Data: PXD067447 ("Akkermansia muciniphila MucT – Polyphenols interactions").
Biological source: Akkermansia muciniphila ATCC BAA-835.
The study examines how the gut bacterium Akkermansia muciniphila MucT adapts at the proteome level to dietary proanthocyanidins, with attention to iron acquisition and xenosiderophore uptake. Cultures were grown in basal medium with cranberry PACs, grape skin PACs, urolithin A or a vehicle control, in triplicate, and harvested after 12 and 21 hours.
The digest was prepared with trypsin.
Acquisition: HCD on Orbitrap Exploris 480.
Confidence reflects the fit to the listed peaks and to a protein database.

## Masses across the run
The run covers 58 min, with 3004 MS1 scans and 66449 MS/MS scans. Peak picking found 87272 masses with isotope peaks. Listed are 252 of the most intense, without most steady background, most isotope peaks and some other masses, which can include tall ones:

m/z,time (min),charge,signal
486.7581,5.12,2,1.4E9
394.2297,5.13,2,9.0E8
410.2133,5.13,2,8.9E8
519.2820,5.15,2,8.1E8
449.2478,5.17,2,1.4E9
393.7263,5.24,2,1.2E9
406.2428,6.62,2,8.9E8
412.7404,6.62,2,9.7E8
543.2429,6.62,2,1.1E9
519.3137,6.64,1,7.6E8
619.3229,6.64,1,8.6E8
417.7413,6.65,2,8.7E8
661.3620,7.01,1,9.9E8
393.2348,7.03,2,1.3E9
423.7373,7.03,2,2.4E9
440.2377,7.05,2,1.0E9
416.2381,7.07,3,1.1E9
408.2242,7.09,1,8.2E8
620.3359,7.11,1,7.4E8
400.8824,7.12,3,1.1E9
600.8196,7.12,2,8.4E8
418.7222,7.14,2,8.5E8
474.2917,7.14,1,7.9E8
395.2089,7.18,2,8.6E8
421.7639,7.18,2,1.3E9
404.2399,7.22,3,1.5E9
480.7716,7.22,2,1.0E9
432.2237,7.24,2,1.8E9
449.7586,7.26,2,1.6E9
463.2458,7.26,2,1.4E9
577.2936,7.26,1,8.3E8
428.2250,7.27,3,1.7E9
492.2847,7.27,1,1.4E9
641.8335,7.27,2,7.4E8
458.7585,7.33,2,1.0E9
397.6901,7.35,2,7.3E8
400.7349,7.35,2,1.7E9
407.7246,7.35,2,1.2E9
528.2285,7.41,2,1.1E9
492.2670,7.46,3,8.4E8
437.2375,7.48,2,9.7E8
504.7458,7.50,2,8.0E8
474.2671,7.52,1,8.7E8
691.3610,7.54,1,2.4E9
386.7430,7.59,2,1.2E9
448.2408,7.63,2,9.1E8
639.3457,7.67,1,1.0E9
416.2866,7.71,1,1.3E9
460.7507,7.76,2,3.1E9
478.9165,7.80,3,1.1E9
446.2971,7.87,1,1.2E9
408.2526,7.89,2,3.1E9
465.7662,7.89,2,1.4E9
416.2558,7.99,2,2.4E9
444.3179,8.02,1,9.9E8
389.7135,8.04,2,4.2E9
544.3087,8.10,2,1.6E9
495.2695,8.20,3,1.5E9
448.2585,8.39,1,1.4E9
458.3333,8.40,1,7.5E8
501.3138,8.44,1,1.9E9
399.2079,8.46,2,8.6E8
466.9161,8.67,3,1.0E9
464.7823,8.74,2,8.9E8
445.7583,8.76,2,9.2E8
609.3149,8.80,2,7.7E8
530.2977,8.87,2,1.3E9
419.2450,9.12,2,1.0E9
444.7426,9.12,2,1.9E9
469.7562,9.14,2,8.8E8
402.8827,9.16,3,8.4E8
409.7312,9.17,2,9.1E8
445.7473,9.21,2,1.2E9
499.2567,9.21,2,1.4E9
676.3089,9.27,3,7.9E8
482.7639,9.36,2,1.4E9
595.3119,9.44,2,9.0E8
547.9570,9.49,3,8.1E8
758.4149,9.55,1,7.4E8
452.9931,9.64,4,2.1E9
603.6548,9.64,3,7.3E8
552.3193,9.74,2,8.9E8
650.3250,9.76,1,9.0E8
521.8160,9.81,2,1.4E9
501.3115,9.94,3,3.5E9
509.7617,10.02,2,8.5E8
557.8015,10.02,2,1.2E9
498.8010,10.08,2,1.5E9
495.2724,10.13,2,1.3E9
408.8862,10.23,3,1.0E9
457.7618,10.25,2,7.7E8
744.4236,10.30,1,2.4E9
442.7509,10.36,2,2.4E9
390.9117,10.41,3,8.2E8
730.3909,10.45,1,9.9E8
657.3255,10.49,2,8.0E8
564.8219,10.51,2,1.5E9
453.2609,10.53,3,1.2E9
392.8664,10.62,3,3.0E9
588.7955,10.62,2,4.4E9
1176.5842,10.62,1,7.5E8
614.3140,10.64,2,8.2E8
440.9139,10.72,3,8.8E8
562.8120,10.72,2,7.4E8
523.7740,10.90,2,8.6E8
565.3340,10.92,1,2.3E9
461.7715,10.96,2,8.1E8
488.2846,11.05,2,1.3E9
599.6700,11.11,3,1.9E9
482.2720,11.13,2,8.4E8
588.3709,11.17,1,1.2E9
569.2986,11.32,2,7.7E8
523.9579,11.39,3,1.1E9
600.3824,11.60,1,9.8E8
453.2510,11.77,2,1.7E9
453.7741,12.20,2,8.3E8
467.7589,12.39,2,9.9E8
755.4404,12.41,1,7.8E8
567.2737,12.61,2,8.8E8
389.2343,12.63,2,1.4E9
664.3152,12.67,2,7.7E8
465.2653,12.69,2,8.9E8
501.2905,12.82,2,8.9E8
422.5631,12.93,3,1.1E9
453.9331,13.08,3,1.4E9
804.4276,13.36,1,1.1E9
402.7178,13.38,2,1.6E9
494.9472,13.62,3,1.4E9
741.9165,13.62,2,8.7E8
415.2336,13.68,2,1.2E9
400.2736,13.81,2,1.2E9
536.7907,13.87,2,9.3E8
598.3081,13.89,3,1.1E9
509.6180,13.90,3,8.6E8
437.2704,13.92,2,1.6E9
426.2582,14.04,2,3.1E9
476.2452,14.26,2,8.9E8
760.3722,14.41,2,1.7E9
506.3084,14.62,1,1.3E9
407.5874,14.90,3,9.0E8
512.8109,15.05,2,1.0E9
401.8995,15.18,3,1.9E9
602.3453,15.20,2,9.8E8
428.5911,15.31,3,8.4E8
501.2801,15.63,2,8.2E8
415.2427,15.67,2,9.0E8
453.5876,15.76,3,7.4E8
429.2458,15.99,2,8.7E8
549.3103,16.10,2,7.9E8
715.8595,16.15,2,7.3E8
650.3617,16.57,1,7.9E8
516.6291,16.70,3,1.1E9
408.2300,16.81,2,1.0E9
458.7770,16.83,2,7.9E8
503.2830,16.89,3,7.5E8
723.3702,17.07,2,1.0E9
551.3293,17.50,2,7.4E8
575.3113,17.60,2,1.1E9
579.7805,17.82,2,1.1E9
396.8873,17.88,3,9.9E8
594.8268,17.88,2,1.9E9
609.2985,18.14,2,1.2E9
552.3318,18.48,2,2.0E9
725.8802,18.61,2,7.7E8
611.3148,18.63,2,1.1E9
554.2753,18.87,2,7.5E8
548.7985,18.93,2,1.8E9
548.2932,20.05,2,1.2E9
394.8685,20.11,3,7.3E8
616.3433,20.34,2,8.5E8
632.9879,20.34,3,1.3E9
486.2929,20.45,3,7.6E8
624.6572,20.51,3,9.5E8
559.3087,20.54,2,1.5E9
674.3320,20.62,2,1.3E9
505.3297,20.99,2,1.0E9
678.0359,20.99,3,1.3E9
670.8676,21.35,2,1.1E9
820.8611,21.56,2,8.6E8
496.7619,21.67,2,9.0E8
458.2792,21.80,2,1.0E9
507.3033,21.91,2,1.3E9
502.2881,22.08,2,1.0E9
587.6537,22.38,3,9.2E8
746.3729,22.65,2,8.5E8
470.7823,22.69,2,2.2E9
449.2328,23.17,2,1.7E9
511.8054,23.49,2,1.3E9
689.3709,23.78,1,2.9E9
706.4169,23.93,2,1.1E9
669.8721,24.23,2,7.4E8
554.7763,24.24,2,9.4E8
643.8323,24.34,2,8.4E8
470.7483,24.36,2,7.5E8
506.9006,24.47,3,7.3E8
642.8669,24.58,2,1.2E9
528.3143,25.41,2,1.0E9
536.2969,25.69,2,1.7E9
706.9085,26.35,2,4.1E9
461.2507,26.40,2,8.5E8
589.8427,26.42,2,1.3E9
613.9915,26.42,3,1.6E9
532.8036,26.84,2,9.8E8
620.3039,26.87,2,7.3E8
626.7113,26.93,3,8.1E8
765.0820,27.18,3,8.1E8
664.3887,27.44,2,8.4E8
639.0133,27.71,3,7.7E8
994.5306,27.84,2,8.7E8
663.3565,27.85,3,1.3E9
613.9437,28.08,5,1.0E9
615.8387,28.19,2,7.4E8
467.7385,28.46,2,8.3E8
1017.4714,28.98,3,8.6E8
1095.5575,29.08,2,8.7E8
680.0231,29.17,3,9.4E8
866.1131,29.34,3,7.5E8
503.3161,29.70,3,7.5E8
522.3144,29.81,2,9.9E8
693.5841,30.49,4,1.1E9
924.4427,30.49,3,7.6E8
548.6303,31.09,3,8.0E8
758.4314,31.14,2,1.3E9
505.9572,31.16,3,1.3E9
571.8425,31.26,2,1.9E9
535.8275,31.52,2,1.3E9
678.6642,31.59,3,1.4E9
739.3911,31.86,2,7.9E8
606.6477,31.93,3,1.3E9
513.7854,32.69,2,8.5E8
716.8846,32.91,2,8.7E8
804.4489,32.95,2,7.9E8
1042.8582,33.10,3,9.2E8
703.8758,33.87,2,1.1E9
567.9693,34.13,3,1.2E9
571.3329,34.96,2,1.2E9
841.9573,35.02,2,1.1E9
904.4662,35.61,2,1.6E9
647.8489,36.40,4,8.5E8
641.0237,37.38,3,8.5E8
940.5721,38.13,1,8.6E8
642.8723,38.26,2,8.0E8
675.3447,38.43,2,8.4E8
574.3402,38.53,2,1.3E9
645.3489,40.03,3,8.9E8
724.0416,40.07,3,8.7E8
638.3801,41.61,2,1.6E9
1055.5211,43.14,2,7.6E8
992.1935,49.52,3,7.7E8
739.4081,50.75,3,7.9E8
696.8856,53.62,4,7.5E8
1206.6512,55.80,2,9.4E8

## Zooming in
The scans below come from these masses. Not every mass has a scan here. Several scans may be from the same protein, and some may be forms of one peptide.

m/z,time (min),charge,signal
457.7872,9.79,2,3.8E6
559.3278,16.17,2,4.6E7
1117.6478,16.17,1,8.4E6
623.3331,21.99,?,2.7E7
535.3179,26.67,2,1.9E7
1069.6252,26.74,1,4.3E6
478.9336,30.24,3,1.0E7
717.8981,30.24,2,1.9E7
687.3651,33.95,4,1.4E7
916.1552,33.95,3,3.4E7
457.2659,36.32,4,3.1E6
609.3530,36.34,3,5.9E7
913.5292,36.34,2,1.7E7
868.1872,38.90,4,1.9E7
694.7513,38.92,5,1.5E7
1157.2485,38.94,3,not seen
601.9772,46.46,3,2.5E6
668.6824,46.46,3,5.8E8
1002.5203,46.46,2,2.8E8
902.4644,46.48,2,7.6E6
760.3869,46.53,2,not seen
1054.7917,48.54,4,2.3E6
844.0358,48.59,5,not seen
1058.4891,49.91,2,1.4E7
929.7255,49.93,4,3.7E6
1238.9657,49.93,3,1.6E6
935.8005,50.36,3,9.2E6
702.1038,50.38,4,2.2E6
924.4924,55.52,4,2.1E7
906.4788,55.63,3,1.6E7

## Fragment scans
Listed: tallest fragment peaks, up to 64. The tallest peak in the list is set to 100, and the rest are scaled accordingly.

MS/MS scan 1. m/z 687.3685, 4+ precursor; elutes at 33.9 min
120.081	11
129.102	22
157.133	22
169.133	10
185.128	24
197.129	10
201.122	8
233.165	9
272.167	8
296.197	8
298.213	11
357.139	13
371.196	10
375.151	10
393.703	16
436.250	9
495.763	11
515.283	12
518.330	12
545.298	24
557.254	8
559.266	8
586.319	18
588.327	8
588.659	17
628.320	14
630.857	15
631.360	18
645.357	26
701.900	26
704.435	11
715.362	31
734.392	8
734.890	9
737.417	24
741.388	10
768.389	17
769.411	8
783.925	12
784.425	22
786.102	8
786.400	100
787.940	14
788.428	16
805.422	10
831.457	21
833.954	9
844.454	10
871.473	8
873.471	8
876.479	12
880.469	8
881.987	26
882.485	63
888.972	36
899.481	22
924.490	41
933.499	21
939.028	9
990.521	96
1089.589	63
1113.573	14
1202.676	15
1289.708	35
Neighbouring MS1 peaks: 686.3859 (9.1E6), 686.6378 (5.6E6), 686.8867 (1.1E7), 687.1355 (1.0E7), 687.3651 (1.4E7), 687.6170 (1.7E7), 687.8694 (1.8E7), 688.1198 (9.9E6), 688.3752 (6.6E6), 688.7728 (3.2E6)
Rank 1: GTKEVAEALADSTAISIVGGGDSVTAAKK (secure, 99%)
Interpreted peaks: 129.102 y1-H2O, 157.133 internal-AL-CO, 185.128 internal-AL, 201.122 internal-IS, 375.151 internal-ADST, 393.703 b8++, 495.763 y11++, 515.283 b5, 518.330 y5, 545.298 y12++, 586.319 b6, 645.357 y14++, 701.900 y15++, 704.435 y7, 715.362 b7, 737.417 y16++, 768.389 b8-H2O, 786.400 b8, 787.940 y17++, 831.457 y18++, 876.479 y9, 888.972 y19++, 899.481 b9, 924.490 y20++, 933.499 y10, 990.521 y11, 1089.589 y12, 1202.676 y13, 1289.708 y14

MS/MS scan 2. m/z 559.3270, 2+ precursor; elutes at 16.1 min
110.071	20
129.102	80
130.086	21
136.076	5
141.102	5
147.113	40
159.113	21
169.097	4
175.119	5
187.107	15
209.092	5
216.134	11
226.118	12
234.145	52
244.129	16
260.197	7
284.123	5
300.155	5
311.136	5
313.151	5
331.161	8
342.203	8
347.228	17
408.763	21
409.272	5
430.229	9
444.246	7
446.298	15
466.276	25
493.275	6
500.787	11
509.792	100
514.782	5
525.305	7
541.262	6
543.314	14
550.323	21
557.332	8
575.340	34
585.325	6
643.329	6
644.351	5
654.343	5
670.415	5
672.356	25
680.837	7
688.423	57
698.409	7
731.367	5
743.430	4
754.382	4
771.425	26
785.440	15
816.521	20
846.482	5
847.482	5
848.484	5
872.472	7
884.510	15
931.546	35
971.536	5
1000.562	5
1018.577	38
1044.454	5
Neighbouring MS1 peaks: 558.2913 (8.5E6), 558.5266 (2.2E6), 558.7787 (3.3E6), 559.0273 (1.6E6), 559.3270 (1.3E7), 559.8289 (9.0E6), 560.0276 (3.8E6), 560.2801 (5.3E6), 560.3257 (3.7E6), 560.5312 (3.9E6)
Rank 1: VSDKIEVLSK (secure, 99%)
Interpreted peaks: 129.102 y1-H2O, 130.086 y1-NH3, 147.113 y1, 159.113 a2, 169.097 b2-H2O, 187.107 b2, 216.134 y2-H2O, 234.145 y2, 244.129 internal-DK, 284.123 b3-H2O, 313.151 internal-SDK-H2O, 331.161 internal-SDK, 342.203 internal-IEV, 347.228 y3, 408.763 y7++, 430.229 b4, 444.246 internal-SDKI, 446.298 y4, 466.276 y8++, 500.787 y9-H2O++, 509.792 y9++, 525.305 b5-H2O, 543.314 b5, 550.323 prec-H2O++, 557.332 y5-H2O, 575.340 y5, 654.343 b6-H2O, 670.415 y6-H2O, 672.356 b6, 688.423 y6, 743.430 a7, 771.425 b7, 816.521 y7, 884.510 b8, 931.546 y8, 971.536 b9, 1000.562 y9-H2O, 1018.577 y9

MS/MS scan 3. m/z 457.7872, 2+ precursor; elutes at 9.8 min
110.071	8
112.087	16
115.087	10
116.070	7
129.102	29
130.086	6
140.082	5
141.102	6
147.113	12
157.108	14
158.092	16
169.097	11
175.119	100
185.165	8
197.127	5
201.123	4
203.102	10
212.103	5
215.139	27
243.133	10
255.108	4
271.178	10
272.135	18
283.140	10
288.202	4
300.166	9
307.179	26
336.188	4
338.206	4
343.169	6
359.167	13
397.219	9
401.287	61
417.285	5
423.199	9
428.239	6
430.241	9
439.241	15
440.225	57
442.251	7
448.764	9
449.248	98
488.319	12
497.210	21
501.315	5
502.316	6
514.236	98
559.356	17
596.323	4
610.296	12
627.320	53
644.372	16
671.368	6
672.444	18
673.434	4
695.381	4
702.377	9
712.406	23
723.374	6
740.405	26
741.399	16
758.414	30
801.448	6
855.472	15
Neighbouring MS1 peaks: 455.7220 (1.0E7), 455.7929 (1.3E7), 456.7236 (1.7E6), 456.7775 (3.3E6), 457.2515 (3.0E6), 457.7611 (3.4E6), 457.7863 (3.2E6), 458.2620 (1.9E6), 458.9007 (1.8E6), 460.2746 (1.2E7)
Rank 1: EILAAAKAK (probable, 90%)
Interpreted peaks: 129.102 y1-H2O, 130.086 y1-NH3, 147.113 y1, 201.123 y2-NH3, 215.139 a2, 243.133 b2, 338.206 b3-H2O, 417.285 y4, 488.319 y5, 559.356 y6, 672.444 y7

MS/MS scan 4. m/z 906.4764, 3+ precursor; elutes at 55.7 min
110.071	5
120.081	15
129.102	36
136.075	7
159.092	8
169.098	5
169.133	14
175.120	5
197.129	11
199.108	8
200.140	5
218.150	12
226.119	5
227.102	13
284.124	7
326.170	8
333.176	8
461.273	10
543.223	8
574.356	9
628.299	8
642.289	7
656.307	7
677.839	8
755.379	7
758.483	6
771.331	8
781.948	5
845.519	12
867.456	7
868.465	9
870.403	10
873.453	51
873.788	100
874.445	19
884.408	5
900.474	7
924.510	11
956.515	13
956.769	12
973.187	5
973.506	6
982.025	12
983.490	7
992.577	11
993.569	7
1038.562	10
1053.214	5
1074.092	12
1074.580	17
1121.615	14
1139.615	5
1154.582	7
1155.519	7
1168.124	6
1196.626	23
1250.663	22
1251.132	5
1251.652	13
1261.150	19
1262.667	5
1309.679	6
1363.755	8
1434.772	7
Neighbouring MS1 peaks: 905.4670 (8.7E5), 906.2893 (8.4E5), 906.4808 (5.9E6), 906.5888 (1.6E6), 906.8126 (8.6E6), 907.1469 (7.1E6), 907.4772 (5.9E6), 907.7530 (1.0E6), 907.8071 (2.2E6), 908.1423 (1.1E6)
Rank 1: VPEGGMAIDIGDKAIEEFSAIIKDAK (secure, 99%)
Interpreted peaks: 120.081 F immonium, 129.102 y1-H2O, 169.133 a2, 197.129 b2, 199.108 internal-PE-CO, 200.140 y2-H2O, 218.150 y2, 227.102 internal-PE, 284.124 internal-PEG, 326.170 b3, 333.176 y3, 461.273 y4, 543.223 internal-PEGGMA, 574.356 y5, 642.289 b7, 677.839 b14++, 755.379 b8, 758.483 y7, 781.948 y14++, 845.519 y8, 870.403 b9, 873.453 y25+++, 873.788 y25+++ isotope, 900.474 prec-H2O+++, 924.510 y17++, 973.506 y18-NH3++, 982.025 y18++, 983.490 b10, 992.577 y9, 1038.562 y19++, 1074.092 y20++, 1121.615 y10, 1139.615 y21++, 1155.519 b12, 1168.124 y22++, 1196.626 y23++, 1250.663 y11, 1261.150 y24++, 1309.679 y25++, 1363.755 y12, 1434.772 y13

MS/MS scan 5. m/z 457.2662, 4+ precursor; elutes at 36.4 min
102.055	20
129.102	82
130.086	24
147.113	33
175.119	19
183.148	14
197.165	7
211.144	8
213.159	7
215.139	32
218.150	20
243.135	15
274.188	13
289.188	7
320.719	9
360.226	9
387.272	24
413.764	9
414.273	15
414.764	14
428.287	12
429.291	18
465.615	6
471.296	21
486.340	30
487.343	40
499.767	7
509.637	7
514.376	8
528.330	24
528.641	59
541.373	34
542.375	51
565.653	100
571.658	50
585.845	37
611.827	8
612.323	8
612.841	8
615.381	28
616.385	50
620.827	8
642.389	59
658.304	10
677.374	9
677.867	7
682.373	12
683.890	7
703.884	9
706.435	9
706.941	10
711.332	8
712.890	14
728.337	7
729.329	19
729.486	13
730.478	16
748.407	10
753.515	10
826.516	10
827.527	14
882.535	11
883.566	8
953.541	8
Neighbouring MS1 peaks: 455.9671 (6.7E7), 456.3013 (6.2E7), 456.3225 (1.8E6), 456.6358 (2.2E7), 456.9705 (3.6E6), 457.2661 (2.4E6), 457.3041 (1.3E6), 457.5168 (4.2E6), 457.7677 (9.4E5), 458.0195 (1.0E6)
Rank 1: IEGDKLDLAREILAAAK (secure, 99%)
Interpreted peaks: 102.055 E immonium, 129.102 y1-H2O, 130.086 y1-NH3, 147.113 y1, 215.139 a2, 218.150 y2, 243.135 b2, 289.188 y3, 360.226 y4, 471.296 y13+++, 509.637 y14+++, 528.330 y10++, 528.641 y15+++, 571.658 y16+++, 585.845 y11++, 611.827 b11-H2O++, 612.323 b11-NH3++, 620.827 b11++, 642.389 y12++, 677.374 b12++, 706.435 y13++, 706.941 y13++ isotope
Probable co-eluting peptide: KVSILPLEVIVR/3 at m/z 455.97, with 175.119 y1, 274.188 y2, 387.272 y3, 428.287 b4, 486.340 y4, 541.373 b5, 615.381 y5

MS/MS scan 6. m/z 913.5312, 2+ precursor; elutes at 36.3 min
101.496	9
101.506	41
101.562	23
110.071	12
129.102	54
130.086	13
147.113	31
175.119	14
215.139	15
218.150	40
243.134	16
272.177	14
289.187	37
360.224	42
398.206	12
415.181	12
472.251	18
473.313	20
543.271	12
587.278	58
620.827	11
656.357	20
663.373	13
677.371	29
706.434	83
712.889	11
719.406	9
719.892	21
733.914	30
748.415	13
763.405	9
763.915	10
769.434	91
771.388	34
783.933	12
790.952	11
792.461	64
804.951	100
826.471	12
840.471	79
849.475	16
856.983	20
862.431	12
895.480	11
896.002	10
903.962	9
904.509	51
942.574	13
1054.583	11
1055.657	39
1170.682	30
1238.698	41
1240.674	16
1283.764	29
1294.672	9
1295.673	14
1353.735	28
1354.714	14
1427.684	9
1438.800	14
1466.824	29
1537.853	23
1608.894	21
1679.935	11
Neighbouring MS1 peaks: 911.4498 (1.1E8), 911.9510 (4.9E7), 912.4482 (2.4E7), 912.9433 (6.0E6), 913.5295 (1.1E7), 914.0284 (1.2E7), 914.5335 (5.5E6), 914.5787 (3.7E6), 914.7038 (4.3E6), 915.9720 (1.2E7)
Same neutral mass as scan 5, in a different charge state and at about the same time. Shared peaks include that scan's b2, b11++, b12++, y1, y2, y3, y4 and y13++.
Rank 1: IEGDKLDLAREILAAAK (probable, 90%)
Interpreted peaks: 129.102 y1-H2O, 130.086 y1-NH3, 147.113 y1, 215.139 a2, 218.150 y2, 243.134 b2, 289.187 y3, 360.224 y4, 415.181 b4, 473.313 y5, 543.271 b5, 620.827 b11++, 656.357 b6, 677.371 b12++, 706.434 y13++, 733.914 b13++, 769.434 b14++, 771.388 b7, 792.461 y15++, 804.951 b15++, 840.471 b16++, 856.983 y16++, 904.509 prec-H2O++, 942.574 y9, 1055.657 y10, 1170.682 y11, 1283.764 y12, 1353.735 b12, 1466.824 b13, 1537.853 b14, 1608.894 b15, 1679.935 b16

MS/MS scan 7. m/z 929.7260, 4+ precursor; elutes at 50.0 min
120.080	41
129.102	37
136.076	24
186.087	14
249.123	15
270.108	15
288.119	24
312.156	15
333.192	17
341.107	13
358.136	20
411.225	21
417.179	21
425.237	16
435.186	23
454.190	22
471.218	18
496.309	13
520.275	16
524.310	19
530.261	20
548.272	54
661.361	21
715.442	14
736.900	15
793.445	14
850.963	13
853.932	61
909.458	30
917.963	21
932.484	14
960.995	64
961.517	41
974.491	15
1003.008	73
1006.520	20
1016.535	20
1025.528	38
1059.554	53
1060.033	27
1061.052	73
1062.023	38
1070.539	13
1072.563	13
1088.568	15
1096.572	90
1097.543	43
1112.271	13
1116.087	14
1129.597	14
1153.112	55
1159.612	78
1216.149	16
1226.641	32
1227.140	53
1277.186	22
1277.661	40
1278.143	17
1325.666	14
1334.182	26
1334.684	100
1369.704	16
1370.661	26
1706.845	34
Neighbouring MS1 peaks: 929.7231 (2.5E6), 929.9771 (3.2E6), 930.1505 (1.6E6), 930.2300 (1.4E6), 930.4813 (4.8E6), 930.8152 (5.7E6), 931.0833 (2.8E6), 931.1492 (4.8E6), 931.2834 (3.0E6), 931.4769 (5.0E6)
Rank 1: ADTFLIGGAMANTFLAAEGYDLGASKIEGDKLDLAR as its M+1 isotope (secure, 98%)
Interpreted peaks: 120.080 F immonium, 136.076 Y immonium, 186.087 internal-AN, 249.123 internal-TF, 270.108 b3-H2O, 288.119 b3, 417.179 b4-H2O, 435.186 b4, 520.275 a5, 530.261 b5-H2O, 548.272 b5, 661.361 b6, 715.442 y6, 736.900 y14++, 793.445 y15++, 850.963 y16++, 932.484 y17++, 960.995 y18++, 1016.535 y9, 1025.528 y19++, 1061.052 y20++, 1096.572 y21++, 1153.112 y22++, 1226.641 y23++, 1227.140 y23++ isotope, 1277.186 y24++, 1325.666 y25-NH3++, 1334.182 y25++, 1334.684 y25++ isotope, 1369.704 y26++

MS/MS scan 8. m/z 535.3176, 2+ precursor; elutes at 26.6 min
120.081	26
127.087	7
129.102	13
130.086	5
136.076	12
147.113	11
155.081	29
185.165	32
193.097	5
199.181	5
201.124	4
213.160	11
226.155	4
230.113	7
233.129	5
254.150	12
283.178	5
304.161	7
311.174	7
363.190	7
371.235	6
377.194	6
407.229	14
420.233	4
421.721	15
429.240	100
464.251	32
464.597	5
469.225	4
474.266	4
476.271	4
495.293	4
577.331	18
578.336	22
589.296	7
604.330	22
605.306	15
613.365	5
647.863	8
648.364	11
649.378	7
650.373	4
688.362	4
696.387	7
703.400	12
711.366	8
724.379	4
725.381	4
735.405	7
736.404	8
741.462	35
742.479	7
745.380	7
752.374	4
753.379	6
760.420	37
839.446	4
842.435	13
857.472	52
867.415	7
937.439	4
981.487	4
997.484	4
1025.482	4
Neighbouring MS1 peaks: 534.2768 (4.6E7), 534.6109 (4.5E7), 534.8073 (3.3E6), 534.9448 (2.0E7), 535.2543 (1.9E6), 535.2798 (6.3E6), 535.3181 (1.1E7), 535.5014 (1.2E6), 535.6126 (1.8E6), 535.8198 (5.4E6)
Rank 1: VLPGVGALTDK (secure, 99%)
Interpreted peaks: 129.102 y1-H2O, 130.086 y1-NH3, 147.113 y1, 185.165 a2, 213.160 b2, 254.150 internal-PGV, 311.174 internal-PGVG, 363.190 y3, 420.233 y9-H2O++, 429.240 y9++, 476.271 y4, 495.293 internal-PGVGAL, 604.330 y6, 703.400 y7, 760.420 y8, 857.472 y9
Probable co-eluting peptide: GYRVEFNSAIGPYK/3 at m/z 534.28, with 377.194 b3, 407.229 y3, 464.251 y4, 577.331 y5, 605.306 b5, 735.405 y7, 752.374 b6

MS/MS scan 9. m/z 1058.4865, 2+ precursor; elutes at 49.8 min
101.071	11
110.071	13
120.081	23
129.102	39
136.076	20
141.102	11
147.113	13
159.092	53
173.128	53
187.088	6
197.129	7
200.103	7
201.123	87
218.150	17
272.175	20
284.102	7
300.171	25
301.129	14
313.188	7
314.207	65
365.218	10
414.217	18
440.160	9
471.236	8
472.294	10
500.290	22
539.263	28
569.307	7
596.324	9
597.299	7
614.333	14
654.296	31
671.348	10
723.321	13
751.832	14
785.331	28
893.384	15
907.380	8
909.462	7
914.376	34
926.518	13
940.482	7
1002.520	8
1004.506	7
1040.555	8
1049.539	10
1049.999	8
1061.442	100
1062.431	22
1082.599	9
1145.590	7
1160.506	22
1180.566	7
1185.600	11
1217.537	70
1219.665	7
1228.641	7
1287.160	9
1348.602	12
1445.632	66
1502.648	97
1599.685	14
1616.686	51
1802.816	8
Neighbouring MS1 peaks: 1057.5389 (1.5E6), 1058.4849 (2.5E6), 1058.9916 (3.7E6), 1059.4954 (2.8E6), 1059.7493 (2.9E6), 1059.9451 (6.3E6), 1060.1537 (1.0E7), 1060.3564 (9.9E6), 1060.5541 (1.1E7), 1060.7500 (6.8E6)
Rank 1: TVLWNGPMGVFEMDC(+71.04)FAK (probable, 90%)
Interpreted peaks: 120.081 F immonium, 129.102 y1-H2O, 147.113 y1, 159.092 W immonium, 173.128 a2, 201.123 b2, 218.150 y2, 272.175 internal-LW-CO, 300.171 internal-LW, 301.129 internal-WN, 314.207 b3, 365.218 y3, 414.217 internal-LWN, 471.236 internal-LWNG, 472.294 a4, 500.290 b4, 539.263 y4, 596.324 b5-H2O, 597.299 b5-NH3, 614.333 b5, 654.296 y5, 671.348 b6, 723.321 y12++, 751.832 y13++, 785.331 y6, 893.384 y15-NH3++, 914.376 y7, 1061.442 y8, 1160.506 y9, 1217.537 y10, 1445.632 y12, 1502.648 y13, 1599.685 y14-NH3, 1616.686 y14

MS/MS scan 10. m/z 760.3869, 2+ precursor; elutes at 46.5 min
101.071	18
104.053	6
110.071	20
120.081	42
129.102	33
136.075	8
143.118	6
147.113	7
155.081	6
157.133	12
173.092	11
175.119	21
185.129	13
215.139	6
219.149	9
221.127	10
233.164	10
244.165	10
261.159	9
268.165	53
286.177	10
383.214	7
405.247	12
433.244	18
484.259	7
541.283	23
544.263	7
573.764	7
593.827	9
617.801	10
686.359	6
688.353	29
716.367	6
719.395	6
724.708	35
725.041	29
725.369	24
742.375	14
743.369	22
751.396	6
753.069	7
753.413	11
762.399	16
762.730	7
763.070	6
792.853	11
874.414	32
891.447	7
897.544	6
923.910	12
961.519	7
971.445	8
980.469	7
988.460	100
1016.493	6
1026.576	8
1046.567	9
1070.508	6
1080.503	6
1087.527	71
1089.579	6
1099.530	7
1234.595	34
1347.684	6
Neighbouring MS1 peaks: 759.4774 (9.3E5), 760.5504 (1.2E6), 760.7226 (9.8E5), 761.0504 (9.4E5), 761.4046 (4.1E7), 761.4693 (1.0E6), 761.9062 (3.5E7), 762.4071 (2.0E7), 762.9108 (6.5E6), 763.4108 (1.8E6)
Rank 1: ATLFVNDAFGTAHR (secure, 99%)
Interpreted peaks: 110.071 H immonium, 120.081 F immonium, 155.081 b2-H2O, 173.092 b2, 175.119 y1, 215.139 internal-TL, 233.164 internal-LF-CO, 261.159 internal-LF, 268.165 b3-H2O, 286.177 b3, 383.214 y3, 405.247 a4, 433.244 b4, 484.259 y4, 541.283 y5, 544.263 y10++, 617.801 y11++, 688.353 y6, 743.369 b7-H2O, 874.414 y8, 988.460 y9, 1070.508 y10-NH3, 1087.527 y10, 1234.595 y11, 1347.684 y12

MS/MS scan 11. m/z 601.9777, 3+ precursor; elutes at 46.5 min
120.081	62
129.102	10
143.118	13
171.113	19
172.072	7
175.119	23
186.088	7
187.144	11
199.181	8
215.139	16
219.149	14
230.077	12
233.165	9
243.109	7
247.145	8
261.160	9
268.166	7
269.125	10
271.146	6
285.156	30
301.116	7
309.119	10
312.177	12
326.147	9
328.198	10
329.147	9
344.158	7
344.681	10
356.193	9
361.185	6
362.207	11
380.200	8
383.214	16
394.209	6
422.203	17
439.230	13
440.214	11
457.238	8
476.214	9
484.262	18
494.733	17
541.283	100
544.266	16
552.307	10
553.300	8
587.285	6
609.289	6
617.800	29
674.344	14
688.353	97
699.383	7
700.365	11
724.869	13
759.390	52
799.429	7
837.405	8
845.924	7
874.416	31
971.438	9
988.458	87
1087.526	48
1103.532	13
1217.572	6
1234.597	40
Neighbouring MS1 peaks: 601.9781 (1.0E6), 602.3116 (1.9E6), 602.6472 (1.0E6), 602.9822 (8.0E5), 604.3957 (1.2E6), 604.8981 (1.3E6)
Compared with scan 10, this peptide measures about 284.15 Da heavier. The peaks in common include that scan's y5, y6, y8, y9, y10, y10++, y11 and y11++. Shifted by that mass: scan 10's b2 to 457.238 (b5 here).
Rank 1: LGNATLFVNDAFGTAHR (secure, 99%)
Interpreted peaks: 120.081 F immonium, 143.118 a2, 171.113 b2, 172.072 internal-GN, 175.119 y1, 186.088 internal-NA, 187.144 internal-TL-CO, 215.139 internal-TL, 219.149 internal-FV-CO, 230.077 internal-ND, 233.165 internal-LF-CO, 243.109 internal-GNA, 247.145 internal-FV, 261.160 internal-LF, 271.146 y5++, 285.156 b3, 301.116 internal-NDA, 312.177 y2, 328.198 a4, 329.147 internal-VND, 344.158 internal-GNAT, 344.681 y6++, 356.193 b4, 361.185 internal-FVN, 362.207 internal-TLF, 380.200 y7++, 383.214 y3, 439.230 b5-H2O, 440.214 b5-NH3, 457.238 b5, 476.214 internal-FVND, 484.262 y4, 494.733 y9++, 541.283 y5, 544.266 y10++, 553.300 b6-NH3, 609.289 y11-NH3++, 617.800 y11++, 674.344 y12++, 688.353 y6, 699.383 b7-H2O, 700.365 b7-NH3, 724.869 y13++, 759.390 y7, 799.429 b8-NH3, 837.405 y16-NH3++, 845.924 y16++, 874.416 y8, 971.438 y9-NH3, 988.458 y9, 1087.526 y10, 1217.572 y11-NH3, 1234.597 y11

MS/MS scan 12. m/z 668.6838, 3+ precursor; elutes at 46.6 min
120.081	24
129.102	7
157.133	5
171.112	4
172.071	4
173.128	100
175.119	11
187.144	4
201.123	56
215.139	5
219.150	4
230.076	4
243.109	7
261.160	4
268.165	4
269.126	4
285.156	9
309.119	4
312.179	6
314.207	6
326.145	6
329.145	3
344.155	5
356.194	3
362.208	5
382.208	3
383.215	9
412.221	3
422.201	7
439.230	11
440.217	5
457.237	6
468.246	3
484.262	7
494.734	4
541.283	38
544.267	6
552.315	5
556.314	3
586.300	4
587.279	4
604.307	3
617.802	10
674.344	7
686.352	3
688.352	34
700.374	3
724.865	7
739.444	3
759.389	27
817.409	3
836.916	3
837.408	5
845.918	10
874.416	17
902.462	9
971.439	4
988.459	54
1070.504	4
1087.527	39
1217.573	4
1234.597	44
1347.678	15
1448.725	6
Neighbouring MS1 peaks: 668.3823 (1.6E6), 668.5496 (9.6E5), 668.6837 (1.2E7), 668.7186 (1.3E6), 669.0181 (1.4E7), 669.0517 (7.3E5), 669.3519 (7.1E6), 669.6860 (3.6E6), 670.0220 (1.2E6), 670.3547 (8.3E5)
Relative to scan 11, this peptide measures about 200.12 Da heavier. The two peak together, so the shorter may have broken off the longer in the ion source. The peaks in common include that scan's y9++, y10, y10++, y11, y11++, y12++, y13++ and y16++. Shifted by that mass: that scan's b4 to 556.314 (b6 here).
Rank 1: SLLGNATLFVNDAFGTAHR (secure, 99%)
Interpreted peaks: 120.081 F immonium, 171.112 internal-LG, 172.071 internal-GN, 173.128 a2, 175.119 y1, 187.144 internal-TL-CO, 201.123 b2, 215.139 internal-TL, 230.076 internal-ND, 243.109 internal-GNA, 261.160 internal-LF, 285.156 internal-LGN, 312.179 y2, 314.207 b3, 329.145 internal-VND, 344.155 internal-GNAT, 356.194 internal-LGNA, 362.208 internal-TLF, 383.215 y3, 468.246 b5-NH3, 484.262 y4, 494.734 y9++, 541.283 y5, 544.267 y10++, 556.314 b6, 617.802 y11++, 674.344 y12++, 688.352 y6, 724.865 y13++, 759.389 y7, 817.409 y15++, 836.916 y16-H2O++, 837.408 y16-NH3++, 845.918 y16++, 874.416 y8, 902.462 y17++, 971.439 y9-NH3, 988.459 y9, 1070.504 y10-NH3, 1087.527 y10, 1217.573 y11-NH3, 1234.597 y11, 1347.678 y12, 1448.725 y13

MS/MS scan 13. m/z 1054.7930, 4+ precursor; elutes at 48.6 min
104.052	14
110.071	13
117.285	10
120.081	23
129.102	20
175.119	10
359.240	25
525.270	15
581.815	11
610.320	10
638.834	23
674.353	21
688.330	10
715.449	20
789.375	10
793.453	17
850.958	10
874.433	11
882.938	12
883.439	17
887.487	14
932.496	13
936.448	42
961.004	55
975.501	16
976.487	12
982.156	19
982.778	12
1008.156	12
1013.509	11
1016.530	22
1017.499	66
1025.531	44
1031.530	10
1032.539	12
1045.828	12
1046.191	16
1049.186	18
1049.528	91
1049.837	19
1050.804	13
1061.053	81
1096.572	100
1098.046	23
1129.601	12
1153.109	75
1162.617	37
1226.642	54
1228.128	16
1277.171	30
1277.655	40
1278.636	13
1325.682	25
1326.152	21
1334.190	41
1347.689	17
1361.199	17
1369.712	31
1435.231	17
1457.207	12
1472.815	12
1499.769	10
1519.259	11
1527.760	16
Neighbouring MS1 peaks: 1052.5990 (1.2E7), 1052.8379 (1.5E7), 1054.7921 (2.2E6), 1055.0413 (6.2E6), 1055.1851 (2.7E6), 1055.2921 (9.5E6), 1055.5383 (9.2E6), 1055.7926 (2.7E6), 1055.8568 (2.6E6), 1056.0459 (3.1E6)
Rank 1: LMEKADTFLIGGAMANTFLAAEGYDLGASKIEGDKLDLAR (secure, 99%)
Interpreted peaks: 104.052 M immonium, 120.081 F immonium, 175.119 y1, 359.240 y3, 525.270 b9++, 581.815 b10++, 610.320 b11++, 638.834 b12++, 674.353 b13++, 688.330 b6, 715.449 y6, 789.375 b7, 793.453 y15++, 850.958 y16++, 874.433 b17-NH3++, 882.938 b17++, 883.439 b17++ isotope, 887.487 y8, 932.496 y17++, 936.448 b8, 961.004 y18++, 1016.530 y9, 1025.531 y19++, 1031.530 b9-H2O, 1032.539 b9-H2O isotope, 1049.528 b9, 1061.053 y20++, 1096.572 y21++, 1129.601 y10, 1153.109 y22++, 1162.617 b10, 1226.642 y23++, 1277.171 y24++, 1325.682 y25-NH3++, 1334.190 y25++, 1347.689 b13, 1361.199 y26-NH3++, 1369.712 y26++, 1435.231 y27++, 1472.815 y14, 1519.259 y30-NH3++, 1527.760 y30++

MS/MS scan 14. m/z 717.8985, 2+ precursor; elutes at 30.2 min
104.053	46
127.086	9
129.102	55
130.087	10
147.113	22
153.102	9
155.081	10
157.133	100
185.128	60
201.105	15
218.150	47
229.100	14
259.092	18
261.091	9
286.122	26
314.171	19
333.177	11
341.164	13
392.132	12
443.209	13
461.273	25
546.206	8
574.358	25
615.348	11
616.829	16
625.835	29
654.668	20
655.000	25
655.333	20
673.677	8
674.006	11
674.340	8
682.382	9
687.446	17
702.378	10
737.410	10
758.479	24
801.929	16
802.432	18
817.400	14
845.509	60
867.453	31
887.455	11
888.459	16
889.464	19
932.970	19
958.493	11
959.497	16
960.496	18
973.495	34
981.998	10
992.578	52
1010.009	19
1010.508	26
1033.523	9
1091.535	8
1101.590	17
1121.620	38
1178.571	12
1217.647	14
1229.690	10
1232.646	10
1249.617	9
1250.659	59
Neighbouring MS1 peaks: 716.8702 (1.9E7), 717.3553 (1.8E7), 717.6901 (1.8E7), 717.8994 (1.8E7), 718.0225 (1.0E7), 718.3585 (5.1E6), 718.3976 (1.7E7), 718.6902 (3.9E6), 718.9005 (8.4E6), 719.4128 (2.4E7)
Compared with scan 4, the neutral mass is about 1282.62 Da lighter. Recurring here: that scan's y3, y4, y5, y7, y8, y9, y10 and y11.
Rank 1: AIEEFSAIIKDAK (secure, 99%)
Interpreted peaks: 129.102 y1-H2O, 130.087 y1-NH3, 147.113 y1, 157.133 a2, 185.128 b2, 218.150 y2, 259.092 internal-EE, 314.171 b3, 333.177 y3, 461.273 y4, 574.358 y5, 616.829 y11-H2O++, 625.835 y11++, 682.382 y12++, 687.446 y6, 758.479 y7, 845.509 y8, 992.578 y9, 1121.620 y10, 1217.647 b11, 1232.646 y11-H2O, 1250.659 y11
Probable co-eluting peptide: MGPMMEMIKKGVDANEAVAK/3 at m/z 717.36, with 286.122 b3, 702.378 y7, 817.400 y8, 973.495 y10, 1101.590 y11, 1229.690 y12

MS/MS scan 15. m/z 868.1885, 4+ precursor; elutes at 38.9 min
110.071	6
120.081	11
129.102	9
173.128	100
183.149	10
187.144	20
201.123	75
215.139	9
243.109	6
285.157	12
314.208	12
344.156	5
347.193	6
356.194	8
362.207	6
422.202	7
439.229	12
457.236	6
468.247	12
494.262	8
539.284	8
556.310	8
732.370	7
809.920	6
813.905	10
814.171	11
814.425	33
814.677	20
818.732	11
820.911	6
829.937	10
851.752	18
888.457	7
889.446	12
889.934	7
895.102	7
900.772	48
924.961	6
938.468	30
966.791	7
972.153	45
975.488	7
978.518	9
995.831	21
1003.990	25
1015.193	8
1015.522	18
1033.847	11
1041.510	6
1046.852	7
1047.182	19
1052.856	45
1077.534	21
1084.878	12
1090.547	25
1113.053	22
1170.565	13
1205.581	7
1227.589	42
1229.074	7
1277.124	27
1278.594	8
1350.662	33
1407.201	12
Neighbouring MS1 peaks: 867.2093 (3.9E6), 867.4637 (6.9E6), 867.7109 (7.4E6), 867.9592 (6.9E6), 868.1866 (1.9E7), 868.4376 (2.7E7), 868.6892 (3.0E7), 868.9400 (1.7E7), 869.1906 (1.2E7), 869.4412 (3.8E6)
Relative to scan 12, the neutral mass is about 1465.70 Da heavier. Recurring here: scan 12's b2, b3 and b6. Shifted by that mass, divided by the ion's charge: scan 12's y9++ to 1227.589 (y23++ here), y10++ to 1277.124 (y24++ here), y11++ to 1350.662 (y25++ here), y12++ to 1407.201 (y26++ here).
Rank 1: SLLGNATLFVNDAFGTAHRAHASTEGVTHFAEK (secure, 99%)
Interpreted peaks: 110.071 H immonium, 120.081 F immonium, 129.102 y1-H2O, 173.128 a2, 187.144 internal-TL-CO, 201.123 b2, 215.139 internal-TL, 243.109 internal-GNA, 285.157 internal-LGN, 314.208 b3, 344.156 internal-GNAT, 347.193 y3, 356.194 internal-LGNA, 362.207 internal-TLF, 468.247 b5-NH3, 494.262 y4, 539.284 b6-NH3, 556.310 b6, 732.370 y6, 818.732 y23+++, 820.911 y15++, 851.752 y24+++, 888.457 y8, 889.446 y16++, 900.772 y25+++, 924.961 y17++, 938.468 y26+++, 972.153 y27+++, 975.488 y18++, 995.831 y28+++, 1003.990 y19++, 1033.847 y29+++, 1052.856 y30+++, 1077.534 y20++, 1090.547 y31+++, 1113.053 y21++, 1170.565 y22++, 1205.581 y11, 1227.589 y23++, 1277.124 y24++, 1350.662 y25++, 1407.201 y26++

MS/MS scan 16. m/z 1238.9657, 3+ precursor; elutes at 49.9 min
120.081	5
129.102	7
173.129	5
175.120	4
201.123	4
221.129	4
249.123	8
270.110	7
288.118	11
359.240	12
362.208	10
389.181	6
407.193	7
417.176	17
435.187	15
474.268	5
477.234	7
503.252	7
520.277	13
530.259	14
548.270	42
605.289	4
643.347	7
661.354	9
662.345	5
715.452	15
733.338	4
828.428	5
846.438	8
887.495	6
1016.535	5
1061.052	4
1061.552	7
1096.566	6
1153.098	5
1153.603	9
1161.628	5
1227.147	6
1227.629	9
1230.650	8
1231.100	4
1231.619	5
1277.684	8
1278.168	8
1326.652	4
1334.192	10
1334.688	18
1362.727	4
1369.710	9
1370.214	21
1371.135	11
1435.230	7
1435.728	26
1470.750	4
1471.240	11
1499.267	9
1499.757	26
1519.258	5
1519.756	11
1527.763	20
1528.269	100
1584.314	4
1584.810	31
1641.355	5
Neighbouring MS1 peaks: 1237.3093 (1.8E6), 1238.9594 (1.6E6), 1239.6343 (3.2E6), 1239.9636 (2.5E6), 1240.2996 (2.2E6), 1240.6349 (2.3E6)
Compared with scan 13, the neutral mass is about 501.27 Da lighter. The peaks in common include scan 13's y9, y20++, y21++, y22++, y25++, y26++, y27++ and y30++. Moved by the same mass: scan 13's b8 to 435.187 (b4 here), b9 to 548.270 (b5 here), b10 to 661.354 (b6 here), b13 to 846.438 (b9 here).
Rank 1: ADTFLIGGAMANTFLAAEGYDLGASKIEGDKLDLAR (secure, 99%)
Interpreted peaks: 120.081 F immonium, 175.120 y1, 270.110 b3-H2O, 288.118 b3, 359.240 y3, 362.208 internal-TFL, 407.193 a4, 417.176 b4-H2O, 435.187 b4, 474.268 y4, 477.234 internal-DTFL, 520.277 a5, 530.259 b5-H2O, 548.270 b5, 643.347 b6-H2O, 661.354 b6, 715.452 y6, 828.428 b9-H2O, 846.438 b9, 887.495 y8, 1016.535 y9, 1061.052 y20++, 1061.552 y20++ isotope, 1096.566 y21++, 1153.098 y22++, 1153.603 y22++ isotope, 1334.192 y25++, 1334.688 y25++ isotope, 1369.710 y26++, 1370.214 y26++ isotope, 1435.230 y27++, 1470.750 y28++, 1471.240 y28++ isotope, 1499.267 y29++, 1499.757 y29++ isotope, 1519.258 y30-NH3++, 1519.756 y30-NH3++ isotope, 1527.763 y30++, 1584.314 y31++

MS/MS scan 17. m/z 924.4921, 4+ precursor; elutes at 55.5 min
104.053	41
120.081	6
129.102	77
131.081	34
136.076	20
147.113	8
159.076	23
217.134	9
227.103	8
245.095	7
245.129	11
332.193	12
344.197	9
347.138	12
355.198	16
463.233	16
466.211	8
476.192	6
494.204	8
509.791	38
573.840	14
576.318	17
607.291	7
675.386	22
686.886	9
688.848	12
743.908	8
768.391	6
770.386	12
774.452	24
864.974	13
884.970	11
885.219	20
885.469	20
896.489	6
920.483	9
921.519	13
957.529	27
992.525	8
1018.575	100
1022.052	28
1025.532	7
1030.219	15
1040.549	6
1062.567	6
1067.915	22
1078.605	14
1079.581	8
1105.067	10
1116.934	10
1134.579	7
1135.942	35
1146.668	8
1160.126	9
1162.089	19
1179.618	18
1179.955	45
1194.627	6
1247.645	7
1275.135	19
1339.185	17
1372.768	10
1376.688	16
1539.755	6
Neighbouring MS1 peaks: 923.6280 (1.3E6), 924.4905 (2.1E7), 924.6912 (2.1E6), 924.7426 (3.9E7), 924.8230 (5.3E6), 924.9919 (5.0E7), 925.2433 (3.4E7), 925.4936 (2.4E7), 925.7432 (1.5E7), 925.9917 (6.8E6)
Rank 1: SAMGFLIERELEYLEGKLENPEKPFVVIMGGAK (probable, 90%)
Interpreted peaks: 104.053 M immonium, 120.081 F immonium, 129.102 y1-H2O, 131.081 a2, 136.076 Y immonium, 147.113 y1, 159.076 b2, 217.134 internal-PF-CO, 227.103 internal-PE, 245.129 internal-PF, 332.193 y4, 344.197 internal-PFV, 347.138 b4, 355.198 internal-PEK, 463.233 y5, 466.211 a5, 476.192 b5-H2O, 494.204 b5, 509.791 y10++, 573.840 y11++, 576.318 y6, 607.291 b6, 675.386 y7, 686.886 y13++, 688.848 b12++, 743.908 y14++, 770.386 b13++, 774.452 y8, 864.974 y16++, 884.970 y31++++, 885.219 y31++++ isotope, 885.469 y31++++ 2nd isotope, 921.519 y9, 957.529 y18++, 992.525 y26+++, 1018.575 y10, 1022.052 y19++, 1030.219 y27+++, 1040.549 b18++, 1067.915 y28+++, 1105.067 b19++, 1116.934 y29+++, 1135.942 y30+++, 1146.668 y11, 1160.126 y21++, 1162.089 b20++, 1179.618 y31+++, 1179.955 y31+++ isotope, 1247.645 b11, 1275.135 b22++, 1339.185 b23++, 1372.768 y13, 1376.688 b12, 1539.755 b13

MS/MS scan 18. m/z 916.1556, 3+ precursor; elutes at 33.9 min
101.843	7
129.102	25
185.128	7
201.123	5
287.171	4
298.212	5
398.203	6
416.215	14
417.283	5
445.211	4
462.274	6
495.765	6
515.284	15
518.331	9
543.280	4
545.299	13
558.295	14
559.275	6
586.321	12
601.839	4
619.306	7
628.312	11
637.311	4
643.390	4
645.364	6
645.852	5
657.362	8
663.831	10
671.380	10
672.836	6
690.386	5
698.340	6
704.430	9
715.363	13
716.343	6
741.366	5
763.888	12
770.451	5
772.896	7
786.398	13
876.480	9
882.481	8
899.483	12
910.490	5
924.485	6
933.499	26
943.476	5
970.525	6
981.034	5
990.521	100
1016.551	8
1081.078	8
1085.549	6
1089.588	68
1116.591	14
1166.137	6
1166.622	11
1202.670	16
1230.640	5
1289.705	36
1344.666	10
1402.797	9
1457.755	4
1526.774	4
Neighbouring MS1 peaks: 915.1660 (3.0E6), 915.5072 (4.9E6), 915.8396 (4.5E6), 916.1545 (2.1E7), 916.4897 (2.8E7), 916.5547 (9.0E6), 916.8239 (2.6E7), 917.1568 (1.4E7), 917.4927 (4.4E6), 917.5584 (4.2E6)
Same neutral mass as scan 1, at another charge and at about the same time. The peaks in common include scan 1's y11, y11++, y12, y12++, y13, y14, y14++ and y20++.
Rank 1: GTKEVAEALADSTAISIVGGGDSVTAAKK (secure, 99%)
Interpreted peaks: 129.102 y1-H2O, 185.128 internal-AL, 201.123 internal-IS, 287.171 b3, 398.203 b4-H2O, 416.215 b4, 417.283 y4, 495.765 y11++, 515.284 b5, 518.331 y5, 543.280 b11++, 545.299 y12++, 586.321 b6, 601.839 y13++, 628.312 b13-H2O++, 637.311 b13++, 645.364 y14++, 663.831 b14-H2O++, 672.836 b14++, 698.340 b7-NH3, 704.430 y7, 715.363 b7, 763.888 b16-H2O++, 772.896 b16++, 786.398 b8, 876.480 y9, 899.483 b9, 910.490 prec-NH3+++, 924.485 y20++, 933.499 y10, 970.525 b10, 981.034 y21++, 990.521 y11, 1016.551 y22++, 1081.078 y23++, 1085.549 b11, 1089.588 y12, 1116.591 y24++, 1166.137 y25++, 1202.670 y13, 1230.640 y26++, 1289.705 y14, 1344.666 b14, 1402.797 y15, 1457.755 b15, 1526.774 b16-H2O

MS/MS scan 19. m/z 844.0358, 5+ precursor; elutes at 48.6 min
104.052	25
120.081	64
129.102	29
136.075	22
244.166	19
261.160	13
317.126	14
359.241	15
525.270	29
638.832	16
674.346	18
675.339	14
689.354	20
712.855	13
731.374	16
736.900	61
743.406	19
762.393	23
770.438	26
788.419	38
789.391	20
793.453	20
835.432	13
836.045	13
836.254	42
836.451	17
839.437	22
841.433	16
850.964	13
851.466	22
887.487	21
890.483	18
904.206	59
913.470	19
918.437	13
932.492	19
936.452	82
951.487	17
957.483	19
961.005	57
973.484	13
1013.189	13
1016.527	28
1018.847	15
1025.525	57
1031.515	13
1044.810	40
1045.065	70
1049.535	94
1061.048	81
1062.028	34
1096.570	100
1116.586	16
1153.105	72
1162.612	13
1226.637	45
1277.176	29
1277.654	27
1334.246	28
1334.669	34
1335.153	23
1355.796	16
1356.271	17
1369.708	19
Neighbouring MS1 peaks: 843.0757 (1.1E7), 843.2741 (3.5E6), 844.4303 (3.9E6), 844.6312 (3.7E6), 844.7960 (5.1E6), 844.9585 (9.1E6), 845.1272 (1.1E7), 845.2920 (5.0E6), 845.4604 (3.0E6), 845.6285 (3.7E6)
The same neutral mass as scan 13, at another charge and at about the same time. The peaks in common include that scan's y18++, y19++, y20++, y21++, y22++, y23++, y24++ and y26++.
Rank 1: LMEKADTFLIGGAMANTFLAAEGYDLGASKIEGDKLDLAR (secure, 99%)
Interpreted peaks: 104.052 M immonium, 120.081 F immonium, 136.075 Y immonium, 261.160 internal-FL, 317.126 internal-MAN, 359.241 y3, 525.270 b9++, 638.832 b12++, 674.346 b13++, 731.374 y21+++, 736.900 y14++, 789.391 b7, 793.453 y15++, 850.964 y16++, 851.466 y16++ isotope, 887.487 y8, 913.470 y26+++, 918.437 b8-H2O, 932.492 y17++, 936.452 b8, 961.005 y18++, 1016.527 y9, 1018.847 y30+++, 1025.525 y19++, 1031.515 b9-H2O, 1049.535 b9, 1061.048 y20++, 1096.570 y21++, 1153.105 y22++, 1162.612 b10, 1226.637 y23++, 1277.176 y24++, 1369.708 y26++

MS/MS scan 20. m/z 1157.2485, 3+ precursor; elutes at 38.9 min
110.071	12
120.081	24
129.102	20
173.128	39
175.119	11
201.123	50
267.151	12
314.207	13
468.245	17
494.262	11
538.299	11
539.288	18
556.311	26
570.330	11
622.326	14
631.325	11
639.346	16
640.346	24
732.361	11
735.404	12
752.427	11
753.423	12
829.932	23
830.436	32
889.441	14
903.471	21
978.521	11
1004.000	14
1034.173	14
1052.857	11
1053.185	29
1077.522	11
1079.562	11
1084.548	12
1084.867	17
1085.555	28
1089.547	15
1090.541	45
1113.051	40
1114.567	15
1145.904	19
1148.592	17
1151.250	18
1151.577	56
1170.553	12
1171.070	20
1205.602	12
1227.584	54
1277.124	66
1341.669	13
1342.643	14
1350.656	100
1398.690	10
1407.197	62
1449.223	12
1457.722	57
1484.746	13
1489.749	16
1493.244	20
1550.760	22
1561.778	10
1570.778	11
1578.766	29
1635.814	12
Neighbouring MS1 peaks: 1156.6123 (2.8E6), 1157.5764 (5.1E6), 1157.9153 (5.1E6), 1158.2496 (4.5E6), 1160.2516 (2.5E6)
The same neutral mass as scan 15, in a different charge state and at about the same time. The peaks in common include that scan's y21++, y22++, y23++, y24++, y25++, y26++, y30+++ and y31+++.
Rank 1: SLLGNATLFVNDAFGTAHRAHASTEGVTHFAEK (secure, 98%)
Interpreted peaks: 110.071 H immonium, 120.081 F immonium, 129.102 y1-H2O, 173.128 a2, 201.123 b2, 314.207 b3, 468.245 b5-NH3, 494.262 y4, 538.299 b6-H2O, 539.288 b6-NH3, 556.311 b6, 631.325 y5, 639.346 b7-H2O, 732.361 y6, 752.427 b8-H2O, 753.423 b8-NH3, 889.441 y16++, 1004.000 y19++, 1052.857 y30+++, 1053.185 y30+++ isotope, 1077.522 y20++, 1090.541 y31+++, 1113.051 y21++, 1151.250 prec-H2O+++, 1151.577 prec-NH3+++, 1170.553 y22++, 1205.602 y11, 1227.584 y23++, 1277.124 y24++, 1341.669 y25-H2O++, 1350.656 y25++, 1398.690 y26-NH3++, 1407.197 y26++, 1449.223 y27-NH3++, 1457.722 y27++, 1484.746 y28-NH3++, 1493.244 y28++, 1578.766 y30++

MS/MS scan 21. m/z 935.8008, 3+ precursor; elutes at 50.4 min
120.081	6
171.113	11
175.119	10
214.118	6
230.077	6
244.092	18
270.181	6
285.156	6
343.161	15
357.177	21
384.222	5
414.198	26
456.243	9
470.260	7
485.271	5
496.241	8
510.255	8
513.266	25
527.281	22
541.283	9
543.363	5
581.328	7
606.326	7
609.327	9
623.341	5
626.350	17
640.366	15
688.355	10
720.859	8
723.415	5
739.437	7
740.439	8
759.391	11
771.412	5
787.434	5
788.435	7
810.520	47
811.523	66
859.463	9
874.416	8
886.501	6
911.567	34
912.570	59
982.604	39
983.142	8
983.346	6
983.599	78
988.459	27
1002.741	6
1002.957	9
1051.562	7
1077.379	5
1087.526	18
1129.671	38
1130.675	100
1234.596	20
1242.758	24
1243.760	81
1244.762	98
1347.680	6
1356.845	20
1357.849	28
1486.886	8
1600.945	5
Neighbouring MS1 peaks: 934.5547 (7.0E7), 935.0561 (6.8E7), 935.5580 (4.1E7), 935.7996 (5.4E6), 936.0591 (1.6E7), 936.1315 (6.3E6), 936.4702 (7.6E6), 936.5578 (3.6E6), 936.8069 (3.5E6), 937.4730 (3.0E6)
Compared with scan 12, the neutral mass is about 801.35 Da heavier. The peaks in common include scan 12's y5, y6, y7, y8, y9, y10, y11 and y12.
Rank 1: NDPEFAKSLLGNATLFVNDAFGTAHR (probable, 90%)
Interpreted peaks: 120.081 F immonium, 175.119 y1, 230.077 b2, 541.283 y5, 688.355 y6, 720.859 b14-H2O++, 759.391 y7, 874.416 y8, 988.459 y9, 1087.526 y10, 1234.596 y11, 1347.680 y12
Probable co-eluting peptide: VAVNEILFATPAVAAIIR/2 at m/z 934.55, with 171.113 b2, 270.181 b3, 384.222 b4, 513.266 b5, 543.363 y5, 626.350 b6, 739.437 b7, 810.520 y8, 886.501 b8, 911.567 y9, 982.604 y10, 1129.671 y11, 1242.758 y12

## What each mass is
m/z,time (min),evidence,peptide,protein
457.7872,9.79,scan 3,EILAAAKAK,pgk
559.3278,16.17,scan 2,VSDKIEVLSK,pgk
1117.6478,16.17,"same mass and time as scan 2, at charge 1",VSDKIEVLSK,pgk
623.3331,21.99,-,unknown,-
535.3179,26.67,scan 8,VLPGVGALTDK,pgk
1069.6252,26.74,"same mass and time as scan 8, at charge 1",VLPGVGALTDK,pgk
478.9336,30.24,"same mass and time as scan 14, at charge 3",AIEEFSAIIKDAK,pgk
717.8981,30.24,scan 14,AIEEFSAIIKDAK,pgk
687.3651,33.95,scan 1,GTKEVAEALADSTAISIVGGGDSVTAAKK,pgk
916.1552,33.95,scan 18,GTKEVAEALADSTAISIVGGGDSVTAAKK,pgk
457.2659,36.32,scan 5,IEGDKLDLAREILAAAK,pgk
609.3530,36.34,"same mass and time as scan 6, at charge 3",IEGDKLDLAREILAAAK,pgk
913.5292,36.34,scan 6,IEGDKLDLAREILAAAK,pgk
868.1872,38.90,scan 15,SLLGNATLFVNDAFGTAHRAHASTEGVTHFAEK,pgk
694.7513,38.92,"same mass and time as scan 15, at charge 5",SLLGNATLFVNDAFGTAHRAHASTEGVTHFAEK,pgk
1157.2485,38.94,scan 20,SLLGNATLFVNDAFGTAHRAHASTEGVTHFAEK,pgk
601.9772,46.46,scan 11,LGNATLFVNDAFGTAHR,pgk
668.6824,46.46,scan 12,SLLGNATLFVNDAFGTAHR,pgk
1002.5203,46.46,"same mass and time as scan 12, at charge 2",SLLGNATLFVNDAFGTAHR,pgk
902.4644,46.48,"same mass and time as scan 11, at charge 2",LGNATLFVNDAFGTAHR,pgk
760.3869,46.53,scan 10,ATLFVNDAFGTAHR,pgk
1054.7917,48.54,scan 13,LMEKADTFLIGGAMANTFLAAEGYDLGASKIEGDKLDLAR,pgk
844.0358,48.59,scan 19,LMEKADTFLIGGAMANTFLAAEGYDLGASKIEGDKLDLAR,pgk
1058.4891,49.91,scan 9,TVLWNGPMGVFEMDC(+71.04)FAK,pgk
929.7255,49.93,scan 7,ADTFLIGGAMANTFLAAEGYDLGASKIEGDKLDLAR as its M+1 isotope,pgk
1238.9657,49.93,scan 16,ADTFLIGGAMANTFLAAEGYDLGASKIEGDKLDLAR,pgk
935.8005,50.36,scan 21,NDPEFAKSLLGNATLFVNDAFGTAHR,pgk
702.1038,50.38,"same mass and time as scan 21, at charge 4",NDPEFAKSLLGNATLFVNDAFGTAHR,pgk
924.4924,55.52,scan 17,SAMGFLIERELEYLEGKLENPEKPFVVIMGGAK,pgk
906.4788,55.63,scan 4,VPEGGMAIDIGDKAIEEFSAIIKDAK,pgk

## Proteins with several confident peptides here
- Scans 1, 2, 3, 4, 5, 6, 7, 8, 9, 10, 11, 12, 13, 14, 15, 16, 17, 18, 19, 20 and 21: 16 peptides of Phosphoglycerate kinase (pgk, B2UKW8). These scans cover residues 126-257, 291-363 and 388-398 of its 403 residues.